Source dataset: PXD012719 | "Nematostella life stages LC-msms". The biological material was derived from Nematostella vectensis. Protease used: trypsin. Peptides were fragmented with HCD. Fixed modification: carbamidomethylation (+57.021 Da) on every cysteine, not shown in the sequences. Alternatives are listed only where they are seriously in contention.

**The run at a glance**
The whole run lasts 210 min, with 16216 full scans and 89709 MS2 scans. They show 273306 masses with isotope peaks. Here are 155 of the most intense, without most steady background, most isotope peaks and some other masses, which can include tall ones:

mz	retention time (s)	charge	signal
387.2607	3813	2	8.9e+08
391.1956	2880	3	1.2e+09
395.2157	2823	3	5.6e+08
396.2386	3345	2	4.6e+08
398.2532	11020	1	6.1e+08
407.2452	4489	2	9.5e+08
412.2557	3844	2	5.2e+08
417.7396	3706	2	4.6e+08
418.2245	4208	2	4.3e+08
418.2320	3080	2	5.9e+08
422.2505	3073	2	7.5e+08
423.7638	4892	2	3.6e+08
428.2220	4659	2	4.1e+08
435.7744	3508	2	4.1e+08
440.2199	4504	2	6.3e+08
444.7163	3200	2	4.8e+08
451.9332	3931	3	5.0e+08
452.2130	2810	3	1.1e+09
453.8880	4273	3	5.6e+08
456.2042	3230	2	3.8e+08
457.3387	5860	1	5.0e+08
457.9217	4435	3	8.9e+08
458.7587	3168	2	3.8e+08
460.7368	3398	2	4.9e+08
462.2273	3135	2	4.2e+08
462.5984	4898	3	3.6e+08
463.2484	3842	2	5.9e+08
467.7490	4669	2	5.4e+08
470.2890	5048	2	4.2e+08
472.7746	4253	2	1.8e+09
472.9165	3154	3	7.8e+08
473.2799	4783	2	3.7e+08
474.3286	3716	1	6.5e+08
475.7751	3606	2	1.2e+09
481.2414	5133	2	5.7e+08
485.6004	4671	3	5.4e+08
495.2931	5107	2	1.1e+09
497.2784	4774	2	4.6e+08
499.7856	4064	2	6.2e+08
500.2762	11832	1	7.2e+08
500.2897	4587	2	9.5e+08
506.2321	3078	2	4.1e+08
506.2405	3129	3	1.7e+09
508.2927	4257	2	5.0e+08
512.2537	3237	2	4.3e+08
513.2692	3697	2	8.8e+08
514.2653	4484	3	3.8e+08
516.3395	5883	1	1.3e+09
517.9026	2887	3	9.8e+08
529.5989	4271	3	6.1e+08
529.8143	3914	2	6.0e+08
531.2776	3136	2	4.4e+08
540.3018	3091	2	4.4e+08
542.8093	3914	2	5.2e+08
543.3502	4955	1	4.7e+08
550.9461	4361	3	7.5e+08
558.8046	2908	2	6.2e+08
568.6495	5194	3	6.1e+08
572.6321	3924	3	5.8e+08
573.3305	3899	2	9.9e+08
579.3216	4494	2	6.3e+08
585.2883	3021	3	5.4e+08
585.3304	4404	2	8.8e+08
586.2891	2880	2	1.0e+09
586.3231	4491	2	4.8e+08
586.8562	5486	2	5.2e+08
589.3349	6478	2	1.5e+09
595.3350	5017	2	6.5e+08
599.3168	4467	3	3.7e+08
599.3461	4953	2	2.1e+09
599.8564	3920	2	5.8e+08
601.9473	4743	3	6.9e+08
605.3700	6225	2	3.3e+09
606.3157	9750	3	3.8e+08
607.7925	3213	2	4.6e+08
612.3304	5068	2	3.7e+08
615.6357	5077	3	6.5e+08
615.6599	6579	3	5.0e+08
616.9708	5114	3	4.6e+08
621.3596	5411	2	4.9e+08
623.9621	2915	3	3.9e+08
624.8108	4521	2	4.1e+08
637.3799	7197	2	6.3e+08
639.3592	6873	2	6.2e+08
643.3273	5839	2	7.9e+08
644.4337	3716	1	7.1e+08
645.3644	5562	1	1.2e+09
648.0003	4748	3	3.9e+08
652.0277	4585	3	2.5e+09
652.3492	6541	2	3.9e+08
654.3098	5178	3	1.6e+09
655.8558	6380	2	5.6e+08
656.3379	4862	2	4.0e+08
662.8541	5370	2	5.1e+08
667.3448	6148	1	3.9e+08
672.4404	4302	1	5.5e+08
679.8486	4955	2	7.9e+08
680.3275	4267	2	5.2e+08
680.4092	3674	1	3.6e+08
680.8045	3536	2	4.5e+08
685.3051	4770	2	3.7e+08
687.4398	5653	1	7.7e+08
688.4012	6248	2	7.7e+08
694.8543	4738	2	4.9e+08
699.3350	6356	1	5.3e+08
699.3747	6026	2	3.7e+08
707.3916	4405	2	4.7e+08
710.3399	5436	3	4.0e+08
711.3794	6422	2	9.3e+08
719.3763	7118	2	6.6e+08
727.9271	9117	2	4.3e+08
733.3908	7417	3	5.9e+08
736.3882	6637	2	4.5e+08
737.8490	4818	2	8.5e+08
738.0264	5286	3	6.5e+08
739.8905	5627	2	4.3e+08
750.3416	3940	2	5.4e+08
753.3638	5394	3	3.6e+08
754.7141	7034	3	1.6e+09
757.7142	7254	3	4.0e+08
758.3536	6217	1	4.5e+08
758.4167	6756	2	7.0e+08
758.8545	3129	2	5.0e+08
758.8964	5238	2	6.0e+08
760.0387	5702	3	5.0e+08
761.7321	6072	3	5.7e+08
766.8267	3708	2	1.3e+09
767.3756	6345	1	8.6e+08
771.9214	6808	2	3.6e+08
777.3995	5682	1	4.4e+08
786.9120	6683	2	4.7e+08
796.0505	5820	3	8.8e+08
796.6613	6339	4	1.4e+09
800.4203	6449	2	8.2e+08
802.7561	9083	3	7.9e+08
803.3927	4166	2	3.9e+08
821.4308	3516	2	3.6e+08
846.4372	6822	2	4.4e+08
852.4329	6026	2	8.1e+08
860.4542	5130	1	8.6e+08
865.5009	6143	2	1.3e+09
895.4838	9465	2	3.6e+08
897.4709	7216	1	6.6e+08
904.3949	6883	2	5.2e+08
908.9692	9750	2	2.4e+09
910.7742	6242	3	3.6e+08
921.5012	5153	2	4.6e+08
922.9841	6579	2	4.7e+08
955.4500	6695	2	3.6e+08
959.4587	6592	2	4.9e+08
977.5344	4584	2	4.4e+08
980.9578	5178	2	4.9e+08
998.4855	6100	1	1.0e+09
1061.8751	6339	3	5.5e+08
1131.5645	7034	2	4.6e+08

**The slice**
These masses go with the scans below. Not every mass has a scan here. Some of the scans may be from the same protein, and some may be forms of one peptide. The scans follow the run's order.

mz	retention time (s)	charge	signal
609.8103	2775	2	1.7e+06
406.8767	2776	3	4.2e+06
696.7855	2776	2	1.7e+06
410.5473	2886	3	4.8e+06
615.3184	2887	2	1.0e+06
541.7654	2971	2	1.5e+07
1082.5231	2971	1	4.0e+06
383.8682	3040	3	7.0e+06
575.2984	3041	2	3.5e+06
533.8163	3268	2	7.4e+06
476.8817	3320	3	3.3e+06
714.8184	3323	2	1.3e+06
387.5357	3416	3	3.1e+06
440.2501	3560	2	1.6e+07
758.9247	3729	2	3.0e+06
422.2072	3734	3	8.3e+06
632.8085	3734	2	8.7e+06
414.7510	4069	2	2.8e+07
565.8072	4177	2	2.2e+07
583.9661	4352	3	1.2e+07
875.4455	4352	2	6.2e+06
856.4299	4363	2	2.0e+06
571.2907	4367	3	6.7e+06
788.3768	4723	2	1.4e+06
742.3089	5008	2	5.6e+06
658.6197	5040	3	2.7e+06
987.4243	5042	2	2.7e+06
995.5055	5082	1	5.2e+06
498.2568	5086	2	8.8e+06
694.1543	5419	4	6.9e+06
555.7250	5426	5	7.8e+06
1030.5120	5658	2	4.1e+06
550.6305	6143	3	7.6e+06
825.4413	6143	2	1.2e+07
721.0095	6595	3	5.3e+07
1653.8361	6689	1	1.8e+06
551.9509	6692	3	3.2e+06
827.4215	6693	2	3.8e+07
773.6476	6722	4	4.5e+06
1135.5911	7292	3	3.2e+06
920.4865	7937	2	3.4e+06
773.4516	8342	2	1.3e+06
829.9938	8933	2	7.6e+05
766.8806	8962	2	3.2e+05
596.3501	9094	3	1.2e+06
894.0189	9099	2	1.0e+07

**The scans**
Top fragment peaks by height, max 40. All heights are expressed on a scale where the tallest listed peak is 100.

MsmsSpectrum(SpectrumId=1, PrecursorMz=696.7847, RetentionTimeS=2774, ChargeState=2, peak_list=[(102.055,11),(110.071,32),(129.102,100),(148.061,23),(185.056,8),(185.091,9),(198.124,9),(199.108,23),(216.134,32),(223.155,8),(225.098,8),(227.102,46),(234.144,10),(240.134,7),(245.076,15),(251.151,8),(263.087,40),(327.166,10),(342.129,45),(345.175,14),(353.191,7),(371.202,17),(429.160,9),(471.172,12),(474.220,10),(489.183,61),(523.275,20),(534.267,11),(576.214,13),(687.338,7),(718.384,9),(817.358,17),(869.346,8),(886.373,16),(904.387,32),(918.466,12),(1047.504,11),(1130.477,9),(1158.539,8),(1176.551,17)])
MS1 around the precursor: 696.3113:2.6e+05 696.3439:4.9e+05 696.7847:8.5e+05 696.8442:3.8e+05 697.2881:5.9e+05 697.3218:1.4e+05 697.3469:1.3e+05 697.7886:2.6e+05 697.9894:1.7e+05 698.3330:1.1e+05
First choice: KEEEETASPEDE 90%
Assigned peaks:
y1+	148.06
y2+	263.09
y4+	489.18
y5+	576.21
b7+	817.36
b8+	904.39
b10+	1130.48
y2-H2O+	245.08
y4-H2O+	471.17
b2-H2O+	240.13
b8-H2O+	886.37
internal-PED	342.13
internal-SPED	429.16
immonium E	102.06

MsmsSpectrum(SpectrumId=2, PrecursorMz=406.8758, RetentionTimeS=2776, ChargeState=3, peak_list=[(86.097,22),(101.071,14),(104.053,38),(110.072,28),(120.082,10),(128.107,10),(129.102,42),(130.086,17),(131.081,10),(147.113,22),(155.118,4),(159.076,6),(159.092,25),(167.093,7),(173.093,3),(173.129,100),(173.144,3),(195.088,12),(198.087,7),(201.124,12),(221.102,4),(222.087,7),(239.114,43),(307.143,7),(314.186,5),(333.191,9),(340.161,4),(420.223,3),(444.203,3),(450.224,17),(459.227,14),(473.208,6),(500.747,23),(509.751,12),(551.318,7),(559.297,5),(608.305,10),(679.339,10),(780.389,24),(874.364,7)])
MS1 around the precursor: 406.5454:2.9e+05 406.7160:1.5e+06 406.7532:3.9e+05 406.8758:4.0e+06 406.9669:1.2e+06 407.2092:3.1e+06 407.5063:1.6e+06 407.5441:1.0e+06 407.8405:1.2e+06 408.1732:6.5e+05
First choice: TVTHTATSSWK 99%
Assigned peaks:
y1+	147.11
y2+	333.19
y3+	420.22
y5+	608.31
y6+	679.34
y7+	780.39
y8++	459.23
y9++	509.75
b2+	201.12
y1-H2O+	129.10
y1-NH3+	130.09
y8-H2O++	450.22
y9-H2O++	500.75
a2+	173.13
internal-TA	173.09
internal-TH-H2O	221.10
internal-TH	239.11
internal-THT	340.16
immonium H	110.07
immonium W	159.09

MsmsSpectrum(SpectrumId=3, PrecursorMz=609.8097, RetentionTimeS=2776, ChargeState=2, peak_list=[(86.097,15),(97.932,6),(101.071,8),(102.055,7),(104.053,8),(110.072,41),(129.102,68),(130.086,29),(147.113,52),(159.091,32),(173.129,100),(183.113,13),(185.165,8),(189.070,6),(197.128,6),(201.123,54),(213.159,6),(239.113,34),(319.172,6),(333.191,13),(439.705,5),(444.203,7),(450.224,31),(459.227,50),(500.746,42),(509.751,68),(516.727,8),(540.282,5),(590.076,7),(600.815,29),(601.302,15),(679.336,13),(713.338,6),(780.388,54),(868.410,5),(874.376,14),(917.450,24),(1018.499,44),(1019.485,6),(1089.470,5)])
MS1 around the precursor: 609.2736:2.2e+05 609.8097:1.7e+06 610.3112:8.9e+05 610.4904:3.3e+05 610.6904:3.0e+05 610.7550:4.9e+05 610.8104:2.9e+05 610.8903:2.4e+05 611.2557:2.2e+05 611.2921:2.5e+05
Same neutral mass as scan 2, at another charge and at about the same time. The peaks in common include that scan's b2+, y1+, y2+, y6+, y7+, y8++ and y9++.
First choice: TVTHTATSSWK 99%
Assigned peaks:
y1+	147.11
y2+	333.19
y6+	679.34
y7+	780.39
y8+	917.45
y8++	459.23
y9+	1018.50
y9++	509.75
b2+	201.12
b5+	540.28
y1-H2O+	129.10
y1-NH3+	130.09
y8-H2O++	450.22
y9-H2O++	500.75
b2-H2O+	183.11
b9-H2O+	868.41
a2+	173.13
p-NH3++	601.30
internal-TH	239.11
immonium H	110.07
immonium W	159.09

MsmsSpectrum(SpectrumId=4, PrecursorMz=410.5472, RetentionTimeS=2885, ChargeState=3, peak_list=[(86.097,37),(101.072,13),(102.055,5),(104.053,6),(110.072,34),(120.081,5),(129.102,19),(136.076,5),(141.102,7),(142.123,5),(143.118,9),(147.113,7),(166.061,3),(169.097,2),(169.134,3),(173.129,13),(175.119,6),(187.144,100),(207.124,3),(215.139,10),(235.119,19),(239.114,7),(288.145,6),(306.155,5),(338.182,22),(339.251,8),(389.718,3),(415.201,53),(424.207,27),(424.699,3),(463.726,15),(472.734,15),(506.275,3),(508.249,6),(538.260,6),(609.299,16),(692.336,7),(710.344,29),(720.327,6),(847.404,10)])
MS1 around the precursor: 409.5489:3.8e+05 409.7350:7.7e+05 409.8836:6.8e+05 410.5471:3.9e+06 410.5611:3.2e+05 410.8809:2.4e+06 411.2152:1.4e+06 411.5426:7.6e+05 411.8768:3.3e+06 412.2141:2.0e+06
First choice: TLAPHTAAEYR 99%
Assigned peaks:
y1+	175.12
y2+	338.18
y4+	538.26
y5+	609.30
y6+	710.34
y7+	847.40
y7++	424.21
y8++	472.73
y9++	508.25
b2+	215.14
y6-H2O+	692.34
y7-H2O++	415.20
y8-H2O++	463.73
a2+	187.14
internal-AP-CO	141.10
internal-AP	169.10
internal-PH-CO	207.12
internal-PH	235.12
internal-HT	239.11
internal-APH	306.16
immonium L/I	86.10
immonium E	102.06
immonium H	110.07
immonium Y	136.08

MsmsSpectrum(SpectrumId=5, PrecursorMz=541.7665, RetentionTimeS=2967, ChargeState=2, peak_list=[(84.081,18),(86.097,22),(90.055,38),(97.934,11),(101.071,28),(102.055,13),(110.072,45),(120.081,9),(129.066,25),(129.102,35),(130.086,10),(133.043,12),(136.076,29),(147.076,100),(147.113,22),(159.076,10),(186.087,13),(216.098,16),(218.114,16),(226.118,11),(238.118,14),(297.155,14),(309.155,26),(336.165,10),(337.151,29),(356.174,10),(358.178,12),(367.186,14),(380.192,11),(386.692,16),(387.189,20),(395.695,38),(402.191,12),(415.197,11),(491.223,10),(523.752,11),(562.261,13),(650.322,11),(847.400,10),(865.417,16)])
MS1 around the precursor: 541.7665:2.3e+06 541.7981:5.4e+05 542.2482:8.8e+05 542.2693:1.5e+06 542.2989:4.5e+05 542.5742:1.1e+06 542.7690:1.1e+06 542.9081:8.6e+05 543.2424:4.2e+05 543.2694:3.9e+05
First choice: QPGAPGAATGGAGA 90%
Assigned peaks:
y1+	90.06
y2+	147.08
y3+	218.11
b2+	226.12
b8+	650.32
b11+	865.42
y2-H2O+	129.07
y6-H2O+	415.20
b4-H2O+	336.17
b4-NH3+	337.15
b6-NH3+	491.22
b7-NH3+	562.26
b11-H2O+	847.40
a1+	101.07
internal-GGA	186.09
internal-TGG	216.10
internal-APGA	297.16
internal-PGAPG	380.19

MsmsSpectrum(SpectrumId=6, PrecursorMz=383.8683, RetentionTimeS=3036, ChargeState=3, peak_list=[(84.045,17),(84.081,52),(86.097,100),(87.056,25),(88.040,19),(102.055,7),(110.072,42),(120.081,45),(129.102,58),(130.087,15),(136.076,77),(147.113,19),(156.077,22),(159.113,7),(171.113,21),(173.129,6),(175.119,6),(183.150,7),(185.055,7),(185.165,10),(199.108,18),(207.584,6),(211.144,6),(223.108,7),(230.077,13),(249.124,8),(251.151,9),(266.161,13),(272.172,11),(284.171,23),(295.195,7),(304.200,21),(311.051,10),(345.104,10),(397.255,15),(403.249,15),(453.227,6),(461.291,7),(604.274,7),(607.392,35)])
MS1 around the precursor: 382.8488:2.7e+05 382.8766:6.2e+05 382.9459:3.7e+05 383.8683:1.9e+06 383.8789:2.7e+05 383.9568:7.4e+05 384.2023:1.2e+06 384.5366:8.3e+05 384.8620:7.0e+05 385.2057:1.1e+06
First choice: NDDPTPLIHK 99%
Assigned peaks:
y1+	147.11
y2+	284.17
y3+	397.26
y5+	607.39
y5++	304.20
y7++	403.25
b2+	230.08
b3+	345.10
y1-H2O+	129.10
y1-NH3+	130.09
y2-H2O+	266.16
a1+	87.06
internal-PT-CO	171.11
internal-PL-CO	183.15
internal-PT	199.11
internal-PL	211.14
internal-IH	251.15
immonium K-NH3	84.08
immonium L/I	86.10
immonium D	88.04
immonium H	110.07

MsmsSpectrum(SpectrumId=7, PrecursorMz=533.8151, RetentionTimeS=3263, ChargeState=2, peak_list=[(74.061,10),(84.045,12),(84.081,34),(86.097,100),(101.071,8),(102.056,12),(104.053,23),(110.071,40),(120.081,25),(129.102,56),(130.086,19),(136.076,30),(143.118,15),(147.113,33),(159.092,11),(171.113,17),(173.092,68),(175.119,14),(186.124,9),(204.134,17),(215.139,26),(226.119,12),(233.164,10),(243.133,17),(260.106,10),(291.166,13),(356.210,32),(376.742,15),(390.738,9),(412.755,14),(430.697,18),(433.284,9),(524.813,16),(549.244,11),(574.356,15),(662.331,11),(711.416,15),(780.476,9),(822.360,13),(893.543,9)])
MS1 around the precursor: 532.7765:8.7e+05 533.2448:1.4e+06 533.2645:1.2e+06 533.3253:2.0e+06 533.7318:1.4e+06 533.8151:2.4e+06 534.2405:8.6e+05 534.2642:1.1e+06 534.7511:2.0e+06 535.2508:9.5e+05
First choice: EIIHAIVSGK 99%
Assigned peaks:
y1+	147.11
y2+	204.13
y3+	291.17
y6+	574.36
y7+	711.42
y7++	356.21
y8++	412.76
b2+	243.13
y1-H2O+	129.10
y1-NH3+	130.09
y2-H2O+	186.12
a1+	102.06
a2+	215.14
p-H2O++	524.81
immonium E-H2O	84.05
immonium K-NH3	84.08
immonium L/I	86.10
immonium H	110.07

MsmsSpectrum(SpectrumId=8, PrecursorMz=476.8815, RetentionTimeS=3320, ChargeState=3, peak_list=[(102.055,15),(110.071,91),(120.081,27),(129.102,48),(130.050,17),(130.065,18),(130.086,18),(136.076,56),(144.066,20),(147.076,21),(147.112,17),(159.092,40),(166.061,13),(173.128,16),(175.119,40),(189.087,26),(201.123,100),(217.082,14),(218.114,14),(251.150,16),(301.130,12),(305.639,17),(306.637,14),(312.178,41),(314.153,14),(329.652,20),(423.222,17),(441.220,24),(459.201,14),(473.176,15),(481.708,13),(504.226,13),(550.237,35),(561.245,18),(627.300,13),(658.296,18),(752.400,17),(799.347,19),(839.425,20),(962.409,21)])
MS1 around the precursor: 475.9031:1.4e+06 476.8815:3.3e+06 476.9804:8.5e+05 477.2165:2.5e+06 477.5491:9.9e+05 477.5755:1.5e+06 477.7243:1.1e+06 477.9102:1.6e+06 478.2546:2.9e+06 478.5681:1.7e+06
First choice: DTIHYGDWEHR 99%
Assigned peaks:
y1+	175.12
y2+	312.18
y3+	441.22
y4+	627.30
y4++	314.15
y6+	799.35
y7+	962.41
y7++	481.71
y8++	550.24
b2+	217.08
y4-NH3++	305.64
a2+	189.09
internal-IH	251.15
internal-HY	301.13
internal-HYGD	473.18
immonium E	102.06
immonium H	110.07
immonium Y	136.08
immonium W	159.09

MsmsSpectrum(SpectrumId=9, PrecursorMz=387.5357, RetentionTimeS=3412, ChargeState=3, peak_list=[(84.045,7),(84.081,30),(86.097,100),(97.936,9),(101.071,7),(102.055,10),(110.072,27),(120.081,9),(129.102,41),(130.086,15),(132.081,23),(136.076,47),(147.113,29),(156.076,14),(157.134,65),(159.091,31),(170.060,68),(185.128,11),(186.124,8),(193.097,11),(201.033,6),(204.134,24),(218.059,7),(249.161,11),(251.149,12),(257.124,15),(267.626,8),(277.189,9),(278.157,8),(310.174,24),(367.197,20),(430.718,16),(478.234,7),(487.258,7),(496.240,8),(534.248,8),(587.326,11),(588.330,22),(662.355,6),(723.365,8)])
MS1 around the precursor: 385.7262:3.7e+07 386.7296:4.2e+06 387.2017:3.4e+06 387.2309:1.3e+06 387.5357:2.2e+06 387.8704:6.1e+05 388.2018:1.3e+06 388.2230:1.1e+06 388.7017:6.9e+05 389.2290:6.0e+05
First choice: WLHNIEYGK at M+1 99%
Assigned peaks:
y1+	147.11
y2+	204.13
y3+	367.20
y4+	496.24
y6+	723.37
y7++	430.72
y8++	487.26
y1-H2O+	129.10
y1-NH3+	130.09
y2-H2O+	186.12
y4-H2O+	478.23
b4-NH3+	534.25
b4-NH3++	267.63
internal-LH	251.15
immonium E-H2O	84.05
immonium K-NH3	84.08
immonium L/I	86.10
immonium E	102.06
immonium H	110.07
immonium Y	136.08
immonium W	159.09

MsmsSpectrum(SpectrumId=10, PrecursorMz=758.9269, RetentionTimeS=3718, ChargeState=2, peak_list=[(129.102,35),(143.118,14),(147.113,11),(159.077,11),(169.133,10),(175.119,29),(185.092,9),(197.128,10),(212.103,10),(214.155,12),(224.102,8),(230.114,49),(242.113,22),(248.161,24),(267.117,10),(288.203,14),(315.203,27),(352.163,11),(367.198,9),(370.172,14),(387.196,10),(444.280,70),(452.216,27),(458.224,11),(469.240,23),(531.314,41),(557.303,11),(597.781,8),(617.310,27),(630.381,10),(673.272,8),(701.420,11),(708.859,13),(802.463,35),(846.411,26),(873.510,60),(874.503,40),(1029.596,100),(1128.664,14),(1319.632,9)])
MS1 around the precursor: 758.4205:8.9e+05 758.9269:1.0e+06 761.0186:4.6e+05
First choice: GTTQVGVATAVSPVTK at M+1 99%
Assigned peaks:
y1+	147.11
y2+	248.16
y4+	444.28
y5+	531.31
y6+	630.38
y7+	701.42
y8+	802.46
y9+	873.51
y11+	1029.60
y12+	1128.66
b2+	159.08
y1-H2O+	129.10
b3-H2O+	242.11
b4-H2O+	370.17
b5-H2O+	469.24
internal-PV-CO	169.13
internal-SP	185.09
internal-PV	197.13
internal-TQ-H2O	212.10
internal-TQ	230.11

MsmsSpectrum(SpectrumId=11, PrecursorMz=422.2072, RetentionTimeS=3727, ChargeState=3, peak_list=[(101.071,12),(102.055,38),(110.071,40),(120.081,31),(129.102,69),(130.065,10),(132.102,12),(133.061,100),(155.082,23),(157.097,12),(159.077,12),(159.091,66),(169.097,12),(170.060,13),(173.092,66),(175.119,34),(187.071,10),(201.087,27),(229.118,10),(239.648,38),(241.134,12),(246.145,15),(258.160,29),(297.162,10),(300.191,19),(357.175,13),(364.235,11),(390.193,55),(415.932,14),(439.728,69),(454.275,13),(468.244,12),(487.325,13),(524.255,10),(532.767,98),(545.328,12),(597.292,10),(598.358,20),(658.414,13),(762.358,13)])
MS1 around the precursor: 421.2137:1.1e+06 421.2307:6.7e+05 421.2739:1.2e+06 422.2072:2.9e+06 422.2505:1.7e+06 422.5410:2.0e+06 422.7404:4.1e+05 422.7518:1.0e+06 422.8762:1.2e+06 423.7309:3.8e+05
First choice: AEWVGEDFRR 99%
Assigned peaks:
y1+	175.12
y3++	239.65
y4++	297.16
y6++	390.19
y7++	439.73
y8++	532.77
y9++	597.29
b2+	201.09
y6-NH3+	762.36
y8-NH3++	524.26
a2+	173.09
internal-VG-CO	129.10
internal-VG	157.10
internal-GE-CO	159.08
internal-GE	187.07
immonium E	102.06
immonium F	120.08
immonium W	159.09

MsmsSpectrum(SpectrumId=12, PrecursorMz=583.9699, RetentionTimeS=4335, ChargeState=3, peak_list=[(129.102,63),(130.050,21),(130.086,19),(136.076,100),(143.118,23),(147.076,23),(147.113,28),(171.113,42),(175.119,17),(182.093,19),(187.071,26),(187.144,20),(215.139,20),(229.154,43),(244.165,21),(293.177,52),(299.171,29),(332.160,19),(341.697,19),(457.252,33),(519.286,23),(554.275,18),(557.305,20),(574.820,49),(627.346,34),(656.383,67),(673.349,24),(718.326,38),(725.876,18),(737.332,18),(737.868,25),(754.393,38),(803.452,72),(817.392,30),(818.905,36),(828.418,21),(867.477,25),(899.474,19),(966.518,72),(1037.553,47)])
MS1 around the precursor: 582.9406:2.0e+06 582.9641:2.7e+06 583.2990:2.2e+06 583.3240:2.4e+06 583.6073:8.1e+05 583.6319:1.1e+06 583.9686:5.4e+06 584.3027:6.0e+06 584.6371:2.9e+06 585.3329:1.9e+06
First choice: LGEGENLAYFAPANRK 99%
Assigned peaks:
y1+	147.11
y5++	293.18
y6+	656.38
y7+	803.45
y8+	966.52
y9+	1037.55
y13++	725.88
y15++	818.91
b2+	171.11
y1-H2O+	129.10
y1-NH3+	130.09
a2+	143.12
internal-GE	187.07
internal-NLA	299.17
immonium Y	136.08

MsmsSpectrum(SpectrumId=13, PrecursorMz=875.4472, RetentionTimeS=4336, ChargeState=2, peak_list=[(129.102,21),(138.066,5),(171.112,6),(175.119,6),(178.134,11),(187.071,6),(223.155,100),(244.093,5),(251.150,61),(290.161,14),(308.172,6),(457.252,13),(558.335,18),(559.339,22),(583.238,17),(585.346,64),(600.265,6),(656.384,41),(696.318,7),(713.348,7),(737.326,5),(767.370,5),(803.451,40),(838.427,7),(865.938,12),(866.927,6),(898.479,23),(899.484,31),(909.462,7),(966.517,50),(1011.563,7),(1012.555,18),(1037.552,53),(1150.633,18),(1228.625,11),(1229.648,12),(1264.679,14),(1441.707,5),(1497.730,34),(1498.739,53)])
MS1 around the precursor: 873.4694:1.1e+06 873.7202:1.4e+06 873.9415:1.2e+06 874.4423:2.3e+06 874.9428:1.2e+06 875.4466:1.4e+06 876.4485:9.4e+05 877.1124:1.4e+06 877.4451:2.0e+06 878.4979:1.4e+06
The same neutral mass as scan 12, in a different charge state and at about the same time. Recurring here: that scan's b2+, y6+, y7+, y8+ and y9+.
First choice: LGEGENLAYFAPANRK 99%
Assigned peaks:
y5+	585.35
y6+	656.38
y7+	803.45
y8+	966.52
y9+	1037.55
y10+	1150.63
y11+	1264.68
b2+	171.11
b6+	600.27
b7+	713.35
y1-H2O+	129.10
b6-NH3+	583.24
b7-NH3+	696.32
p-NH3++	866.93
internal-GEG	244.09
Apparently also in the isolation window: HIGPDTDIPAGDIGVGGR (2+), giving y1+ 175.12, b2+ 251.15, b3+ 308.17, y6+ 558.34, y10+ 898.48, y11+ 1011.56

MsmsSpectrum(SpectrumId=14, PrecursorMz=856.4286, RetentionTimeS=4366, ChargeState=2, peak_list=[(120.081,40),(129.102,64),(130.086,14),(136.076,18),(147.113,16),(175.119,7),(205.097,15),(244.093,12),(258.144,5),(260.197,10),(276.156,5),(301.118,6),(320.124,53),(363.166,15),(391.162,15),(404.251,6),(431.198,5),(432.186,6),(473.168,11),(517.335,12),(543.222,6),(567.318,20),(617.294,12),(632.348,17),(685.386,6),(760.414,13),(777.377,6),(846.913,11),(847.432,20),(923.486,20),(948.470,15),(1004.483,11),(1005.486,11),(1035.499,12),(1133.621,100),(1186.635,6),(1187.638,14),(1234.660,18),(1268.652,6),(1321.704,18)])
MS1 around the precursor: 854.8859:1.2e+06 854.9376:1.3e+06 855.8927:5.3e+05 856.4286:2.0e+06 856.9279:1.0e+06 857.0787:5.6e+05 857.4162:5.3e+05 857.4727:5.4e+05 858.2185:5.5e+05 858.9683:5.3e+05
First choice: FGDASTPLYQDLKEK 99%
Assigned peaks:
y1+	147.11
y2+	276.16
y3+	404.25
y4+	517.34
y6+	760.41
y7+	923.49
y9+	1133.62
y9++	567.32
y10+	1234.66
y11+	1321.70
b2+	205.10
b3+	320.12
b4+	391.16
y1-H2O+	129.10
y1-NH3+	130.09
y2-H2O+	258.14
a4+	363.17
p-H2O++	847.43
internal-QD	244.09
internal-PLYQD	617.29
immonium F	120.08
immonium Y	136.08

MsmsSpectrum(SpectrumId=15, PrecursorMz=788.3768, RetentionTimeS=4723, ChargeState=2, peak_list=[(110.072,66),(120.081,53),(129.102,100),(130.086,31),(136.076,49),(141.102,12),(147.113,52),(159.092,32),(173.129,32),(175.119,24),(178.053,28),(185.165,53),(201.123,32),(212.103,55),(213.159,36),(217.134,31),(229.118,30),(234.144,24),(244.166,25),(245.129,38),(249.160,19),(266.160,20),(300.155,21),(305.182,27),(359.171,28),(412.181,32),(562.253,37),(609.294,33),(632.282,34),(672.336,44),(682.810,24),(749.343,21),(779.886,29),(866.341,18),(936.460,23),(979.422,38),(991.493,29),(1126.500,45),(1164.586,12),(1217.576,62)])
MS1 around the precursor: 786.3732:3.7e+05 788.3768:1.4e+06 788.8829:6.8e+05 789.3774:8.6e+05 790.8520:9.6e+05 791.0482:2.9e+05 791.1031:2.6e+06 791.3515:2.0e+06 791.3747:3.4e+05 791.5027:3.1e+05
First choice: FPNPEAMQENIASK 90%
Assigned peaks:
y1+	147.11
y2+	234.14
y3+	305.18
y9+	991.49
y11+	1217.58
y11++	609.29
b2+	245.13
b3+	359.17
y1-H2O+	129.10
y1-NH3+	130.09
a2+	217.13
internal-NPEA	412.18
immonium F	120.08

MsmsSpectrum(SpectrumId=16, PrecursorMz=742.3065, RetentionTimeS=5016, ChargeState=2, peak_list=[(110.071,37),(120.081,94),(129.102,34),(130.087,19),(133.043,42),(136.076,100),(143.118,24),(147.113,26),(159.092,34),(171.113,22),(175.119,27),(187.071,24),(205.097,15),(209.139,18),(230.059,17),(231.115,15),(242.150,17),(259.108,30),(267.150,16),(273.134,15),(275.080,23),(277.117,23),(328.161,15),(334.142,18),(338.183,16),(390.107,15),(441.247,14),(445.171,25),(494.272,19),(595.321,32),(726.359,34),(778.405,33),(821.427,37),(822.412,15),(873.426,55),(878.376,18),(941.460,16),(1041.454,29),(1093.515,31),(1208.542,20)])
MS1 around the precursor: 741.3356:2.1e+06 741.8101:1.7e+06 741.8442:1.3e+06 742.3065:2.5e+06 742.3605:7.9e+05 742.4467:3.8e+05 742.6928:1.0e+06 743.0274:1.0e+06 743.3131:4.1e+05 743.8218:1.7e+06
First choice: CNDGYFMTGVYR at M+1 90%
Assigned peaks:
y1+	175.12
y2+	338.18
y4+	494.27
y5+	595.32
y6+	726.36
y7+	873.43
y9+	1093.52
y10+	1208.54
b2+	275.08
b3+	390.11
a1+	133.04
immonium F	120.08
immonium Y	136.08

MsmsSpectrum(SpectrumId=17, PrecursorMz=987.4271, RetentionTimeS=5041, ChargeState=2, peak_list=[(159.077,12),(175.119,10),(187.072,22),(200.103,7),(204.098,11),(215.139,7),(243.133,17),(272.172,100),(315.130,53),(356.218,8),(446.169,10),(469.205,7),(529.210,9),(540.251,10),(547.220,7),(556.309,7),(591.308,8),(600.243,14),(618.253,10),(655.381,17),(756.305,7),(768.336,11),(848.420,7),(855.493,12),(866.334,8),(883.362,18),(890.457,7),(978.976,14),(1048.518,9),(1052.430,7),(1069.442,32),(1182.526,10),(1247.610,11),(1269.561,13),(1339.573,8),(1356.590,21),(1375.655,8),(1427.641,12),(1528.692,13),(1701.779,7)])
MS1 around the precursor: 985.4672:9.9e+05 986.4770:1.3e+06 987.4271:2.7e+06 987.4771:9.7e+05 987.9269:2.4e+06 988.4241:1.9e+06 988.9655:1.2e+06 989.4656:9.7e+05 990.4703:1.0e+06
First choice: DAQMTASSIWDNNHGAANA 99%
Assigned peaks:
y2+	204.10
y6+	540.25
y8+	768.34
y9+	883.36
y10+	1069.44
y11+	1182.53
y12+	1269.56
y13+	1356.59
y14+	1427.64
y15+	1528.69
b2+	187.07
b3+	315.13
b4+	446.17
b5+	547.22
b6+	618.25
y9-NH3+	866.33
y13-NH3+	1339.57
b5-H2O+	529.21
b6-H2O+	600.24
a2+	159.08
internal-AQ	200.10

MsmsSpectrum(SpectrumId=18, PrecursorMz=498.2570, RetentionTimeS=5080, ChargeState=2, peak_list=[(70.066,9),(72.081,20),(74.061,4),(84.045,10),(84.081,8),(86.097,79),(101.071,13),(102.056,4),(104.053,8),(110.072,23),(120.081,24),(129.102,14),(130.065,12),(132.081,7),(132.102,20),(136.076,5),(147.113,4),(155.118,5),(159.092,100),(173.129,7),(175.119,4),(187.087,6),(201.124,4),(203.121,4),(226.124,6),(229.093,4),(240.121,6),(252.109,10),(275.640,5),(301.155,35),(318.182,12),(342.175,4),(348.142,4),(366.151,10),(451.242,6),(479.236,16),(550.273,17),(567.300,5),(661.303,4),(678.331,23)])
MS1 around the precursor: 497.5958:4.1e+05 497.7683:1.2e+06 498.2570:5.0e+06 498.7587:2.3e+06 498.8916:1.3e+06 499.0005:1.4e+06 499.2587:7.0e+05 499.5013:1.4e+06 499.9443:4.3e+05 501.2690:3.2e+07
First choice: HNNIAQWL 99%
Assigned peaks:
y1+	132.10
y2+	318.18
b2+	252.11
b3+	366.15
b4+	479.24
b4++	240.12
b5+	550.27
b5++	275.64
b6+	678.33
b3-H2O+	348.14
b6-NH3+	661.30
a4+	451.24
internal-NN	229.09
internal-NNI	342.18
immonium Q-NH3	84.05
immonium L/I	86.10
immonium Q	101.07
immonium H	110.07
immonium W	159.09

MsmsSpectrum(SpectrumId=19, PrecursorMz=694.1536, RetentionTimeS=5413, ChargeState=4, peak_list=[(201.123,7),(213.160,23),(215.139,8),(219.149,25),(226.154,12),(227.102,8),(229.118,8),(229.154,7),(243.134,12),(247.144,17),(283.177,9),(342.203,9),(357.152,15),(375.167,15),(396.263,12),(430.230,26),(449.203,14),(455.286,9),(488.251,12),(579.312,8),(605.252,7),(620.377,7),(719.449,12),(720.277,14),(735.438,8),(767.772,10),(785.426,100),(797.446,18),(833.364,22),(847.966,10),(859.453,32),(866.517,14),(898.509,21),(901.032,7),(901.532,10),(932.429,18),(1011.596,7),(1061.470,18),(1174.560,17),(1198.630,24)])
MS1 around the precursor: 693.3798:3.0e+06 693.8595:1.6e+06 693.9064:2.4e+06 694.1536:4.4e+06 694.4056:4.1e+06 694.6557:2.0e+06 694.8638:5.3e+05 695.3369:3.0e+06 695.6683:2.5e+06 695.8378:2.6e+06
First choice: VFPKPPTVVLTPGKLPEIPEDVKGSK at M+1 90%
Assigned peaks:
y8+	859.45
y8++	430.23
y11+	1198.63
y15++	797.45
y16++	847.97
y22+++	767.77
b2+	247.14
b8+	866.52
b17++	901.03
a2+	219.15
internal-PGK	283.18
internal-PGKL	396.26
internal-PKPPTV	620.38
b17++ iso1	901.53

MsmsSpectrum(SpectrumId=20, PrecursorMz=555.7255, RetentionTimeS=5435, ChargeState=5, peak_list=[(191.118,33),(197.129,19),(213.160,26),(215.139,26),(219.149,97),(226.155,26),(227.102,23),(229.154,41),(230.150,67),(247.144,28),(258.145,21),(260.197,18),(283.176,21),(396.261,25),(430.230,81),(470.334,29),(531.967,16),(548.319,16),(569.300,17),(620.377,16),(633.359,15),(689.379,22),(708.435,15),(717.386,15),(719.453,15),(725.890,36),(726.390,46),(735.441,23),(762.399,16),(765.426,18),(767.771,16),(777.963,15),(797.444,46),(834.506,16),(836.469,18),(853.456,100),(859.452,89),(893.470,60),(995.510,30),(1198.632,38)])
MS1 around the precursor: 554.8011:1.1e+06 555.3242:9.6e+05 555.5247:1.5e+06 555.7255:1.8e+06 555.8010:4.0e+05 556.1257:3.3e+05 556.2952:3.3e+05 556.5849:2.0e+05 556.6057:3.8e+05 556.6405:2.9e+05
First choice: VFPKPPTVVLTPGKLPEIPEDVKGSK at M+2 90%
Assigned peaks:
y6+	633.36
y7+	762.40
y8+	859.45
y8++	430.23
y11+	1198.63
y15++	797.44
y15+++	531.97
y22+++	767.77
b2+	247.14
a2+	219.15
internal-PGK	283.18
internal-PGKL	396.26
internal-PKPPTV	620.38

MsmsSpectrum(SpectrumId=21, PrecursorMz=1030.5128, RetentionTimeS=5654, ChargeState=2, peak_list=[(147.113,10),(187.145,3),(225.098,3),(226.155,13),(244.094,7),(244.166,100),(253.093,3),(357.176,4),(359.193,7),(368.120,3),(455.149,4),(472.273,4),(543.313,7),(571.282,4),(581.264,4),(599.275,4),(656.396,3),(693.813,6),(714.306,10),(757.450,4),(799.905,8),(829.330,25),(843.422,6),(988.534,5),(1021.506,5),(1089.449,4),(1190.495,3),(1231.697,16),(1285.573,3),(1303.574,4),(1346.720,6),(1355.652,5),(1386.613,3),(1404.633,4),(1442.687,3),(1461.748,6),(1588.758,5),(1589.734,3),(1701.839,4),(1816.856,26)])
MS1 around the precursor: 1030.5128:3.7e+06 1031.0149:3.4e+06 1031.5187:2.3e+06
First choice: SSSLSHDDPYTLTLALDPK 99%
Assigned peaks:
y1+	147.11
y2+	244.17
y3+	359.19
y4+	472.27
y5+	543.31
y6+	656.40
y7+	757.45
y11+	1231.70
y12+	1346.72
y13+	1461.75
y14++	799.91
y15++	843.42
b6+	599.28
b7+	714.31
b8+	829.33
b10+	1089.45
b11+	1190.50
b12+	1303.57
b13+	1404.63
b15+	1588.76
b16+	1701.84
b17+	1816.86
y2-H2O+	226.16
b3-H2O+	244.09
b4-H2O+	357.18
b6-H2O+	581.26
b12-H2O+	1285.57
b13-H2O+	1386.61
b13-H2O++	693.81
a6+	571.28
p-H2O++	1021.51
internal-SH	225.10
internal-HD	253.09
internal-HDD	368.12
internal-SHDD	455.15

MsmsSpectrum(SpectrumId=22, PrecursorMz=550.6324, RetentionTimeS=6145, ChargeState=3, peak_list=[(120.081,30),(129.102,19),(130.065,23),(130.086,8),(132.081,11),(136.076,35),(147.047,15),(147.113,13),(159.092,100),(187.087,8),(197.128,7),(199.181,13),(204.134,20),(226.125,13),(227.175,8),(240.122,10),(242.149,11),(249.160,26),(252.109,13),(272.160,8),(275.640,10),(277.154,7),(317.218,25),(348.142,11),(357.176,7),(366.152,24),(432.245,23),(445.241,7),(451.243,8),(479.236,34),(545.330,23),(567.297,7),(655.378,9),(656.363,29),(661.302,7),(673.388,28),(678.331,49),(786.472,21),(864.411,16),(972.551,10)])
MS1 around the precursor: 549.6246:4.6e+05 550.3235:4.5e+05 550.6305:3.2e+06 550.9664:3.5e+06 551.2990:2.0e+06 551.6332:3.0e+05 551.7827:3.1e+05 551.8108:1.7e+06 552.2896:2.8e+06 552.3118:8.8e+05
Against scan 18, this peptide measures about 654.38 Da heavier. Shared peaks include that scan's b2+, b3+, b4+, b4++, b5++ and b6+. Shifted by that mass: that scan's y1+ to 786.47 (y7+ here), y2+ to 972.55 (y8+ here).
First choice: HNNIAQWLQIDLGK 99%
Assigned peaks:
y1+	147.11
y2+	204.13
y3+	317.22
y4+	432.25
y5+	545.33
y6+	673.39
y7+	786.47
y8+	972.55
b2+	252.11
b3+	366.15
b4+	479.24
b4++	240.12
b5++	275.64
b6+	678.33
b7+	864.41
y1-H2O+	129.10
y1-NH3+	130.09
y6-H2O+	655.38
y6-NH3+	656.36
b3-H2O+	348.14
b6-NH3+	661.30
a4+	451.24
internal-LQ	242.15
internal-QID	357.18
immonium W	159.09

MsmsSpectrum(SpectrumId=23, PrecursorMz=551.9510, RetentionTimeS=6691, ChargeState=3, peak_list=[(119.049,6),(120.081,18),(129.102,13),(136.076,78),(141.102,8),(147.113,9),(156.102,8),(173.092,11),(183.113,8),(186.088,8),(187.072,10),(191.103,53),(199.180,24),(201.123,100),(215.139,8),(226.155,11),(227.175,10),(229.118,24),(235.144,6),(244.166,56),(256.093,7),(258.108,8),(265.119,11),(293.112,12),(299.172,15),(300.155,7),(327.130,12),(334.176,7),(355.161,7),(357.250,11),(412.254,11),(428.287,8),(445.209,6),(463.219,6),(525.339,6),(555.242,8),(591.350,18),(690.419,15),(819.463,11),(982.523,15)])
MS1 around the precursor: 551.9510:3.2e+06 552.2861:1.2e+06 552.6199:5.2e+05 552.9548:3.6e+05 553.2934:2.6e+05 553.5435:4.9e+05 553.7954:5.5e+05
First choice: DIADASVYEVYALPK 99%
Assigned peaks:
y1+	147.11
y2+	244.17
y3+	357.25
y4+	428.29
y5+	591.35
y6+	690.42
y7+	819.46
y8+	982.52
b2+	229.12
b3+	300.16
y1-H2O+	129.10
y2-H2O+	226.16
b6-H2O+	555.24
a2+	201.12
internal-AD	187.07
internal-ADA	258.11
internal-YE-CO	265.12
internal-YE	293.11
internal-VYA	334.18
internal-EVYA	463.22
immonium Y	136.08

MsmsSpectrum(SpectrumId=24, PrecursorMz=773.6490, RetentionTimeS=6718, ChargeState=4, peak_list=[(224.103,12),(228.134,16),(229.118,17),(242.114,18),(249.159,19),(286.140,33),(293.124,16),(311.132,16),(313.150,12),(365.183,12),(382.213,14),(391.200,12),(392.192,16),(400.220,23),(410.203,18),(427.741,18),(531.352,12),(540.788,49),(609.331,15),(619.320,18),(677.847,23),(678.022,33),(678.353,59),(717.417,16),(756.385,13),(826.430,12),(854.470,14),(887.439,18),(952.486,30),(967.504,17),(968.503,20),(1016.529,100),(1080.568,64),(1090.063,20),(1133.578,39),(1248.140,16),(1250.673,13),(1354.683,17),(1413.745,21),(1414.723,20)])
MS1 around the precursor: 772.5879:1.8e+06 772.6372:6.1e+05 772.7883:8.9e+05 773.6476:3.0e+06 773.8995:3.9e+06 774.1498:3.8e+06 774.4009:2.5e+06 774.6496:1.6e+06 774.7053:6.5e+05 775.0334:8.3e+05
First choice: GPSSVGLDISFPGVEHVYGIPEHADSLALK 90%
Assigned peaks:
y5+	531.35
y7+	717.42
y8+	854.47
y8++	427.74
y10+	1080.57
y10++	540.79
y12+	1250.67
y13+	1413.75
y19++	1016.53
y19+++	678.02
y20++	1090.06
y21++	1133.58
b3+	242.11
b9+	826.43
b3-H2O+	224.10
b4-H2O+	311.13
b5-H2O+	410.20
internal-LD	229.12
internal-GLD	286.14
internal-PGVEHV	619.32
y19+++ iso1	678.35

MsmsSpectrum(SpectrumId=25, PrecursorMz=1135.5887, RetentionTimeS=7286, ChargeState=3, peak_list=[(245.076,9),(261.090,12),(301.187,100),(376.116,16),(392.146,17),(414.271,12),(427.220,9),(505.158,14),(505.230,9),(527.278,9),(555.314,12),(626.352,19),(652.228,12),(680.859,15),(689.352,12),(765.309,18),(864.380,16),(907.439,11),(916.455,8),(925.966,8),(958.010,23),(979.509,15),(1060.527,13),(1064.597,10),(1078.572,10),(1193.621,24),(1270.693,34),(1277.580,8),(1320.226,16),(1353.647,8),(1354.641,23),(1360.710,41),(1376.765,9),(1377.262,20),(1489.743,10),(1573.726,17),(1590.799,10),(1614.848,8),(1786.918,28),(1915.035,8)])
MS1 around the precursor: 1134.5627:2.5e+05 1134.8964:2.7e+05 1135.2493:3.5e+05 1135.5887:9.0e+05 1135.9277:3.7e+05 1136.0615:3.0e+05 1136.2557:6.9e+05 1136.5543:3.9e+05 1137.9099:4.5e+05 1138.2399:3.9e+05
First choice: MEDEFLVGDQLLVKPVTEPGQVTSDVYLPGK at M+1 99%
Assigned peaks:
y3+	301.19
y4+	414.27
y9+	979.51
y10+	1078.57
y13+	1360.71
y13++	680.86
y15+	1590.80
y17+	1786.92
y18+	1915.04
y24++	1270.69
y25++	1320.23
y26++	1376.77
b2+	261.09
b3+	376.12
b4+	505.16
b5+	652.23
b6+	765.31
b7+	864.38
b11+	1277.58
internal-ED	245.08
internal-DEF	392.15
internal-PVTE	427.22
internal-DEFL	505.23
y26++ iso1	1377.26

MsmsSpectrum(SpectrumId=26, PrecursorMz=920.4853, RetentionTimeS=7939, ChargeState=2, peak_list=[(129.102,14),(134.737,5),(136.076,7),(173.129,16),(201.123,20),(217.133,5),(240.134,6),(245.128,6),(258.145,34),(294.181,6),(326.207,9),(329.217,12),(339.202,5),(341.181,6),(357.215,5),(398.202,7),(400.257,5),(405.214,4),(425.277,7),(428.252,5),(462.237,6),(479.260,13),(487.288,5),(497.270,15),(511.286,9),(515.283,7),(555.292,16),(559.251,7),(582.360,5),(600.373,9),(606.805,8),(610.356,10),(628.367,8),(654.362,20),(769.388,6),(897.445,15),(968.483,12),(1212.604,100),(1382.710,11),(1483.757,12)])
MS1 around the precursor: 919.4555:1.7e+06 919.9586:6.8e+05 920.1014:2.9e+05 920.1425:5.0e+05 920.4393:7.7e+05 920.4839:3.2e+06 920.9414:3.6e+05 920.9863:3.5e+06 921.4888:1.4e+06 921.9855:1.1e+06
First choice: SLGVTGLPFAGADVGGFFK 99%
Assigned peaks:
y2+	294.18
y5+	555.29
y6+	654.36
y7+	769.39
y9+	897.45
y10+	968.48
y12+	1212.60
y12++	606.81
y14+	1382.71
y15+	1483.76
b2+	201.12
b3+	258.15
b4+	357.22
b6+	515.28
b7+	628.37
y1-H2O+	129.10
b3-H2O+	240.13
b4-H2O+	339.20
b6-H2O+	497.27
b7-H2O+	610.36
a2+	173.13
a4+	329.22
a6+	487.29
a7+	600.37
internal-PF-CO	217.13
internal-PF	245.13
internal-PFAGAD	559.25

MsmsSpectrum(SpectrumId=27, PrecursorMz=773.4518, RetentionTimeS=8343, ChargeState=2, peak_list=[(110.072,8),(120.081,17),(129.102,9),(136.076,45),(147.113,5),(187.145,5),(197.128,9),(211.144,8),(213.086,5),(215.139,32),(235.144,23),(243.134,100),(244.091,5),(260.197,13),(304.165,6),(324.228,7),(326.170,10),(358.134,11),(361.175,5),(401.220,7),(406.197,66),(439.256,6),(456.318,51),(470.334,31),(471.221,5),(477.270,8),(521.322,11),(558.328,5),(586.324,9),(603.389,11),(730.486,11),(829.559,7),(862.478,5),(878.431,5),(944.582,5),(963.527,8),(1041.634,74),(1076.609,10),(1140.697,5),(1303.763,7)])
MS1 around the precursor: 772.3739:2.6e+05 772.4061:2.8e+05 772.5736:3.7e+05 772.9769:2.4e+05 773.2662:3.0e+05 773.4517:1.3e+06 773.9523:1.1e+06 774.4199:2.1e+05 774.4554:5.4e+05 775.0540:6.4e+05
First choice: LEYVPDLLFPVLK 99%
Assigned peaks:
y1+	147.11
y2+	260.20
y4+	456.32
y5+	603.39
y7+	829.56
y8+	944.58
y9+	1041.63
y9++	521.32
y10+	1140.70
y11+	1303.76
b2+	243.13
b3+	406.20
y1-H2O+	129.10
a2+	215.14
internal-VP	197.13
internal-PD	213.09
internal-PDL	326.17
internal-PDLL	439.26
internal-PDLLF	586.32
immonium F	120.08
immonium Y	136.08

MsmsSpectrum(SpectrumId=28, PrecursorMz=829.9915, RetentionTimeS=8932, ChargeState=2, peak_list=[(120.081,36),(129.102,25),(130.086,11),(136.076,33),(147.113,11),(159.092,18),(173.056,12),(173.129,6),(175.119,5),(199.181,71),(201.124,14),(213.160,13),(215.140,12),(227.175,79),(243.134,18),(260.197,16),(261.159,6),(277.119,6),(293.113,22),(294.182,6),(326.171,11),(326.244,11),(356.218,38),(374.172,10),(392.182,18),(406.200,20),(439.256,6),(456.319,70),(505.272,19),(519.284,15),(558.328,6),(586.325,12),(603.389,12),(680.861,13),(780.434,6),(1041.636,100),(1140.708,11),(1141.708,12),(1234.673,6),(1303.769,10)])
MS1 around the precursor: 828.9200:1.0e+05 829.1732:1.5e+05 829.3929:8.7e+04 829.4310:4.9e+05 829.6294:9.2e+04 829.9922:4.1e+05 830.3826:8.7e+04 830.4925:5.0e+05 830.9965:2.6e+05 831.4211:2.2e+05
Relative to scan 27, this peptide measures about 113.08 Da heavier. Recurring here: scan 27's y1+, y2+, y4+, y5+, y9+, y10+ and y11+. Shifted by that mass: that scan's b2+ to 356.22 (b3+ here), b3+ to 519.28 (b4+ here).
First choice: LLEYVPDLLFPVLK 99%
Assigned peaks:
y1+	147.11
y2+	260.20
y4+	456.32
y5+	603.39
y9+	1041.64
y10+	1140.71
y11+	1303.77
b2+	227.18
b3+	356.22
b4+	519.28
y1-H2O+	129.10
y1-NH3+	130.09
a2+	199.18
internal-VL	213.16
internal-LE-CO	215.14
internal-LE	243.13
internal-LF	261.16
internal-EY	293.11
internal-PDL	326.17
internal-EYV-H2O	374.17
internal-EYV	392.18
internal-LEY	406.20
internal-PDLL	439.26
internal-PDLLF	586.33
immonium F	120.08
immonium Y	136.08
y10+ iso1	1141.71

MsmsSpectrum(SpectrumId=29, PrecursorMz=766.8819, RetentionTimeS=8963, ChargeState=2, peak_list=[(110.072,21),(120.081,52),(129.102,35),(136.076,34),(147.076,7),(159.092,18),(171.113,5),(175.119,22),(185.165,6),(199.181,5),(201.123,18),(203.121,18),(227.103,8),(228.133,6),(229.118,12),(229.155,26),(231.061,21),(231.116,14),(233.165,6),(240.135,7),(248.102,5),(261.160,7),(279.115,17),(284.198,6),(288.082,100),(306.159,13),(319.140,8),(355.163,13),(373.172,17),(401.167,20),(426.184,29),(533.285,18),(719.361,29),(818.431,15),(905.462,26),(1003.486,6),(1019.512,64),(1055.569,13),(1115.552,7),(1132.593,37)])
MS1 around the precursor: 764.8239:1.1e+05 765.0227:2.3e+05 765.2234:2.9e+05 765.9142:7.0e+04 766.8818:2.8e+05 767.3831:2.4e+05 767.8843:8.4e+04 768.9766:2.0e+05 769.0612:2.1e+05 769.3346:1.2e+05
First choice: DDGLLNSVWNLMR 99%
Assigned peaks:
y1+	175.12
y2+	306.16
y4+	533.29
y5+	719.36
y6+	818.43
y7+	905.46
y8+	1019.51
y9+	1132.59
b2+	231.06
b3+	288.08
b4+	401.17
y9-NH3+	1115.55
a4+	373.17
internal-GL	171.11
internal-LN	228.13
internal-GLL	284.20
immonium W	159.09

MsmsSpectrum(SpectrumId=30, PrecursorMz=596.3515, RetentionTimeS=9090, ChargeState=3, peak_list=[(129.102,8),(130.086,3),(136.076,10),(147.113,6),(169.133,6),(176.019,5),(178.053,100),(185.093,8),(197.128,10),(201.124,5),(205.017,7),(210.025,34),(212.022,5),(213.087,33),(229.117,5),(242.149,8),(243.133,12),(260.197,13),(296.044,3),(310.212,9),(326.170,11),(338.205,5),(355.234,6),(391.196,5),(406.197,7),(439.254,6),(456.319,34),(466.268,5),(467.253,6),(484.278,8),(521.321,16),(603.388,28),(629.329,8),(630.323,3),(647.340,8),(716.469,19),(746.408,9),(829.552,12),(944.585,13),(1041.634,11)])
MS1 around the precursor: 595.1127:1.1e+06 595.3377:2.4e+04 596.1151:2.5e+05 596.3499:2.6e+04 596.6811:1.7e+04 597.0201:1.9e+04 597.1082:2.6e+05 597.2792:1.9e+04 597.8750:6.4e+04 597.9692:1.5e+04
Against scan 28, this peptide measures about 128.06 Da heavier. The peaks in common include scan 28's y1+, y2+, y4+, y5+ and y9+. Moved by the same mass: that scan's b2+ to 355.23 (b3+ here), b3+ to 484.28 (b4+ here), b4+ to 647.34 (b5+ here).
First choice: QLLEYVPDLLFPVLK 99%
Assigned peaks:
y1+	147.11
y2+	260.20
y4+	456.32
y5+	603.39
y6+	716.47
y7+	829.55
y8+	944.59
y9+	1041.63
y9++	521.32
b2+	242.15
b3+	355.23
b4+	484.28
b5+	647.34
b6+	746.41
y1-H2O+	129.10
y1-NH3+	130.09
b3-NH3+	338.21
b4-H2O+	466.27
b4-NH3+	467.25
b5-H2O+	629.33
internal-VP-CO	169.13
internal-PD-CO	185.09
internal-VP	197.13
internal-DL-CO	201.12
internal-PD	213.09
internal-DL	229.12
internal-LE	243.13
internal-PVL	310.21
internal-PDL	326.17
internal-LEY	406.20
internal-PDLL	439.25
immonium Y	136.08

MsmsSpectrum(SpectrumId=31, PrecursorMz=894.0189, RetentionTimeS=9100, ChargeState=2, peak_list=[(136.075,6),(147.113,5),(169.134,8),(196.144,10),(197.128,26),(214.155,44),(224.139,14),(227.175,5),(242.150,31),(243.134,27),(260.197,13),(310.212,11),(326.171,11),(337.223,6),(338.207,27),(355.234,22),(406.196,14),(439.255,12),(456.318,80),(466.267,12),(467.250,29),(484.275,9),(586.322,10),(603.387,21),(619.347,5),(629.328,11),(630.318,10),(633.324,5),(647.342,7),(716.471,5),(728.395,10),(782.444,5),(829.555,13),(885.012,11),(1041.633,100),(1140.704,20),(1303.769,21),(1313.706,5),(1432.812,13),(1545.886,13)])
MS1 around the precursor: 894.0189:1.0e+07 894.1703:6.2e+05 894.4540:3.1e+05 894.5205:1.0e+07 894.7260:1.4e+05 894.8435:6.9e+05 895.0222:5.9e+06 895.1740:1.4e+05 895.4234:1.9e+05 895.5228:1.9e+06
Same neutral mass as scan 30, in a different charge state and at about the same time. Shared peaks include scan 30's b5+, y1+, y2+, y4+, y5+, y6+, y7+ and y9+.
First choice: QLLEYVPDLLFPVLK 99%
Assigned peaks:
y1+	147.11
y2+	260.20
y4+	456.32
y5+	603.39
y6+	716.47
y7+	829.56
y9+	1041.63
y10+	1140.70
y11+	1303.77
y12+	1432.81
y13+	1545.89
b2+	242.15
b3+	355.23
b4+	484.28
b5+	647.34
b2-H2O+	224.14
b3-H2O+	337.22
b3-NH3+	338.21
b4-H2O+	466.27
b4-NH3+	467.25
b5-H2O+	629.33
b5-NH3+	630.32
b6-H2O+	728.40
b11-H2O+	1313.71
a2+	214.16
a5+	619.35
p-H2O++	885.01
internal-VP-CO	169.13
internal-VP	197.13
internal-LL	227.18
internal-LE	243.13
internal-PVL	310.21
internal-PDL	326.17
internal-LEY	406.20
internal-PDLL	439.26
internal-PDLLF	586.32
immonium Y	136.08

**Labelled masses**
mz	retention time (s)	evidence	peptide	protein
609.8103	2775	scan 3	TVTHTATSSWK	Aerolysin-like C-terminal domain-containing protein (A7SFW2)
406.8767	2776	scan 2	TVTHTATSSWK	Aerolysin-like C-terminal domain-containing protein (A7SFW2)
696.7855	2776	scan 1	KEEEETASPEDE	Uncharacterized protein (A7SQB5)
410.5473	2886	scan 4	TLAPHTAAEYR	Aerolysin-like C-terminal domain-containing protein (A7SFW2)
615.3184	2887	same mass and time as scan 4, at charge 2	TLAPHTAAEYR	Aerolysin-like C-terminal domain-containing protein (A7SFW2)
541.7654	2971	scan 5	QPGAPGAATGGAGA	40S ribosomal protein S26 (A7RG86)
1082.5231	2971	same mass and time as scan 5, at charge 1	QPGAPGAATGGAGA	40S ribosomal protein S26 (A7RG86)
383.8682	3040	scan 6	NDDPTPLIHK	Aerolysin-like C-terminal domain-containing protein (A7SFW2)
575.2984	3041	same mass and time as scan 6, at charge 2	NDDPTPLIHK	Aerolysin-like C-terminal domain-containing protein (A7SFW2)
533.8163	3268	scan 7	EIIHAIVSGK	Uncharacterized protein (A7SQB5)
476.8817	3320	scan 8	DTIHYGDWEHR	Glucosidase II subunit alpha (A7RJ81)
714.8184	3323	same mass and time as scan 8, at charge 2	DTIHYGDWEHR	Glucosidase II subunit alpha (A7RJ81)
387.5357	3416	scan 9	WLHNIEYGK at M+1	Aerolysin-like C-terminal domain-containing protein (A7SFW2)
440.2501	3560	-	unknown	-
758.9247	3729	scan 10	GTTQVGVATAVSPVTK at M+1	SCP domain-containing protein (A7RF72)
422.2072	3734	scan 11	AEWVGEDFRR	Aerolysin-like C-terminal domain-containing protein (A7SFW2)
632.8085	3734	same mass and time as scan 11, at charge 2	AEWVGEDFRR	Aerolysin-like C-terminal domain-containing protein (A7SFW2)
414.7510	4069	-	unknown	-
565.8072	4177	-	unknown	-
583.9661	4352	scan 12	LGEGENLAYFAPANRK	SCP domain-containing protein (A7RF72)
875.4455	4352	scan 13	LGEGENLAYFAPANRK	SCP domain-containing protein (A7RF72)
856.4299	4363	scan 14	FGDASTPLYQDLKEK	Aerolysin-like C-terminal domain-containing protein (A7SFW2)
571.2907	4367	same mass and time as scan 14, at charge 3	FGDASTPLYQDLKEK	Aerolysin-like C-terminal domain-containing protein (A7SFW2)
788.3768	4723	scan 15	FPNPEAMQENIASK	Glucosidase II subunit alpha (A7RJ81)
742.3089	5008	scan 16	CNDGYFMTGVYR at M+1	Aerolysin-like C-terminal domain-containing protein (A7SFW2)
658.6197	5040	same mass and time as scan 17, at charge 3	DAQMTASSIWDNNHGAANA	F5/8 type C domain-containing protein (A7RP38)
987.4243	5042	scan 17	DAQMTASSIWDNNHGAANA	F5/8 type C domain-containing protein (A7RP38)
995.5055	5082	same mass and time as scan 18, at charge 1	HNNIAQWL	F5/8 type C domain-containing protein (A7RP38)
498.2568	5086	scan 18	HNNIAQWL	F5/8 type C domain-containing protein (A7RP38)
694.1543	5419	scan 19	VFPKPPTVVLTPGKLPEIPEDVKGSK at M+1	Aerolysin-like C-terminal domain-containing protein (A7SFW2)
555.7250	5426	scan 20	VFPKPPTVVLTPGKLPEIPEDVKGSK at M+2	Aerolysin-like C-terminal domain-containing protein (A7SFW2)
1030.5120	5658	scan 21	SSSLSHDDPYTLTLALDPK	Glucosidase II subunit alpha (A7RJ81)
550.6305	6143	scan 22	HNNIAQWLQIDLGK	F5/8 type C domain-containing protein (A7RP38)
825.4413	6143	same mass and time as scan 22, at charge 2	HNNIAQWLQIDLGK	F5/8 type C domain-containing protein (A7RP38)
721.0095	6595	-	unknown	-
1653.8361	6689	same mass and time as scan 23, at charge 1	DIADASVYEVYALPK	40S ribosomal protein S26 (A7RG86)
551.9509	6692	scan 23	DIADASVYEVYALPK	40S ribosomal protein S26 (A7RG86)
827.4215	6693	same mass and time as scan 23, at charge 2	DIADASVYEVYALPK	40S ribosomal protein S26 (A7RG86)
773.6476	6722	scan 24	GPSSVGLDISFPGVEHVYGIPEHADSLALK	Glucosidase II subunit alpha (A7RJ81)
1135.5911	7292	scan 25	MEDEFLVGDQLLVKPVTEPGQVTSDVYLPGK at M+1	Glucosidase II subunit alpha (A7RJ81)
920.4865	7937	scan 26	SLGVTGLPFAGADVGGFFK	Glucosidase II subunit alpha (A7RJ81)
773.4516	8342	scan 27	LEYVPDLLFPVLK	Uncharacterized protein (A7SQB5)
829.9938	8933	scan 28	LLEYVPDLLFPVLK	Uncharacterized protein (A7SQB5)
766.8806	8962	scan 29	DDGLLNSVWNLMR	Glucosidase II subunit alpha (A7RJ81)
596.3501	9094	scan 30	QLLEYVPDLLFPVLK	Uncharacterized protein (A7SQB5)
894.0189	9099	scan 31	QLLEYVPDLLFPVLK	Uncharacterized protein (A7SQB5)

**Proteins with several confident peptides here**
- Scans 1, 7, 27, 28, 30 and 31: 5 peptides of Uncharacterized protein (NEMVEDRAFT_v1g246737, A7SQB5). These scans cover residues 59-73, 87-96 and 111-122 of its 122 residues.
- Scans 2, 3, 4, 6, 9, 11, 14, 16, 19 and 20: 8 peptides of Aerolysin-like C-terminal domain-containing protein (NEMVEDRAFT_v1g244996, A7SFW2). These scans cover residues 117-125, 156-167, 226-235, 293-302, 312-322, 377-387, 445-459 and 538-563 of its 565 residues.
- Scans 5 and 23: 2 peptides of 40S ribosomal protein S26 (NEMVEDRAFT_v1g177484, A7RG86). These scans cover residues 52-66 and 112-125 of its 126 residues.
- Scans 8, 15, 21, 24, 25, 26 and 29: 7 peptides of Glucosidase II subunit alpha (NEMVEDRAFT_v1g238696, A7RJ81). These scans cover residues 239-268, 387-400, 500-510, 576-594, 683-713, 760-778 and 833-845 of its 917 residues.
- Scans 10, 12 and 13: 2 peptides of SCP domain-containing protein (NEMVEDRAFT_v1g79411, A7RF72). These scans cover residues 56-71 and 113-128 of its 159 residues.
- Scans 17, 18 and 22: 3 peptides of F5/8 type C domain-containing protein (NEMVEDRAFT_v1g239698, A7RP38). These scans cover residues 179-192 and 302-320 of its 762 residues.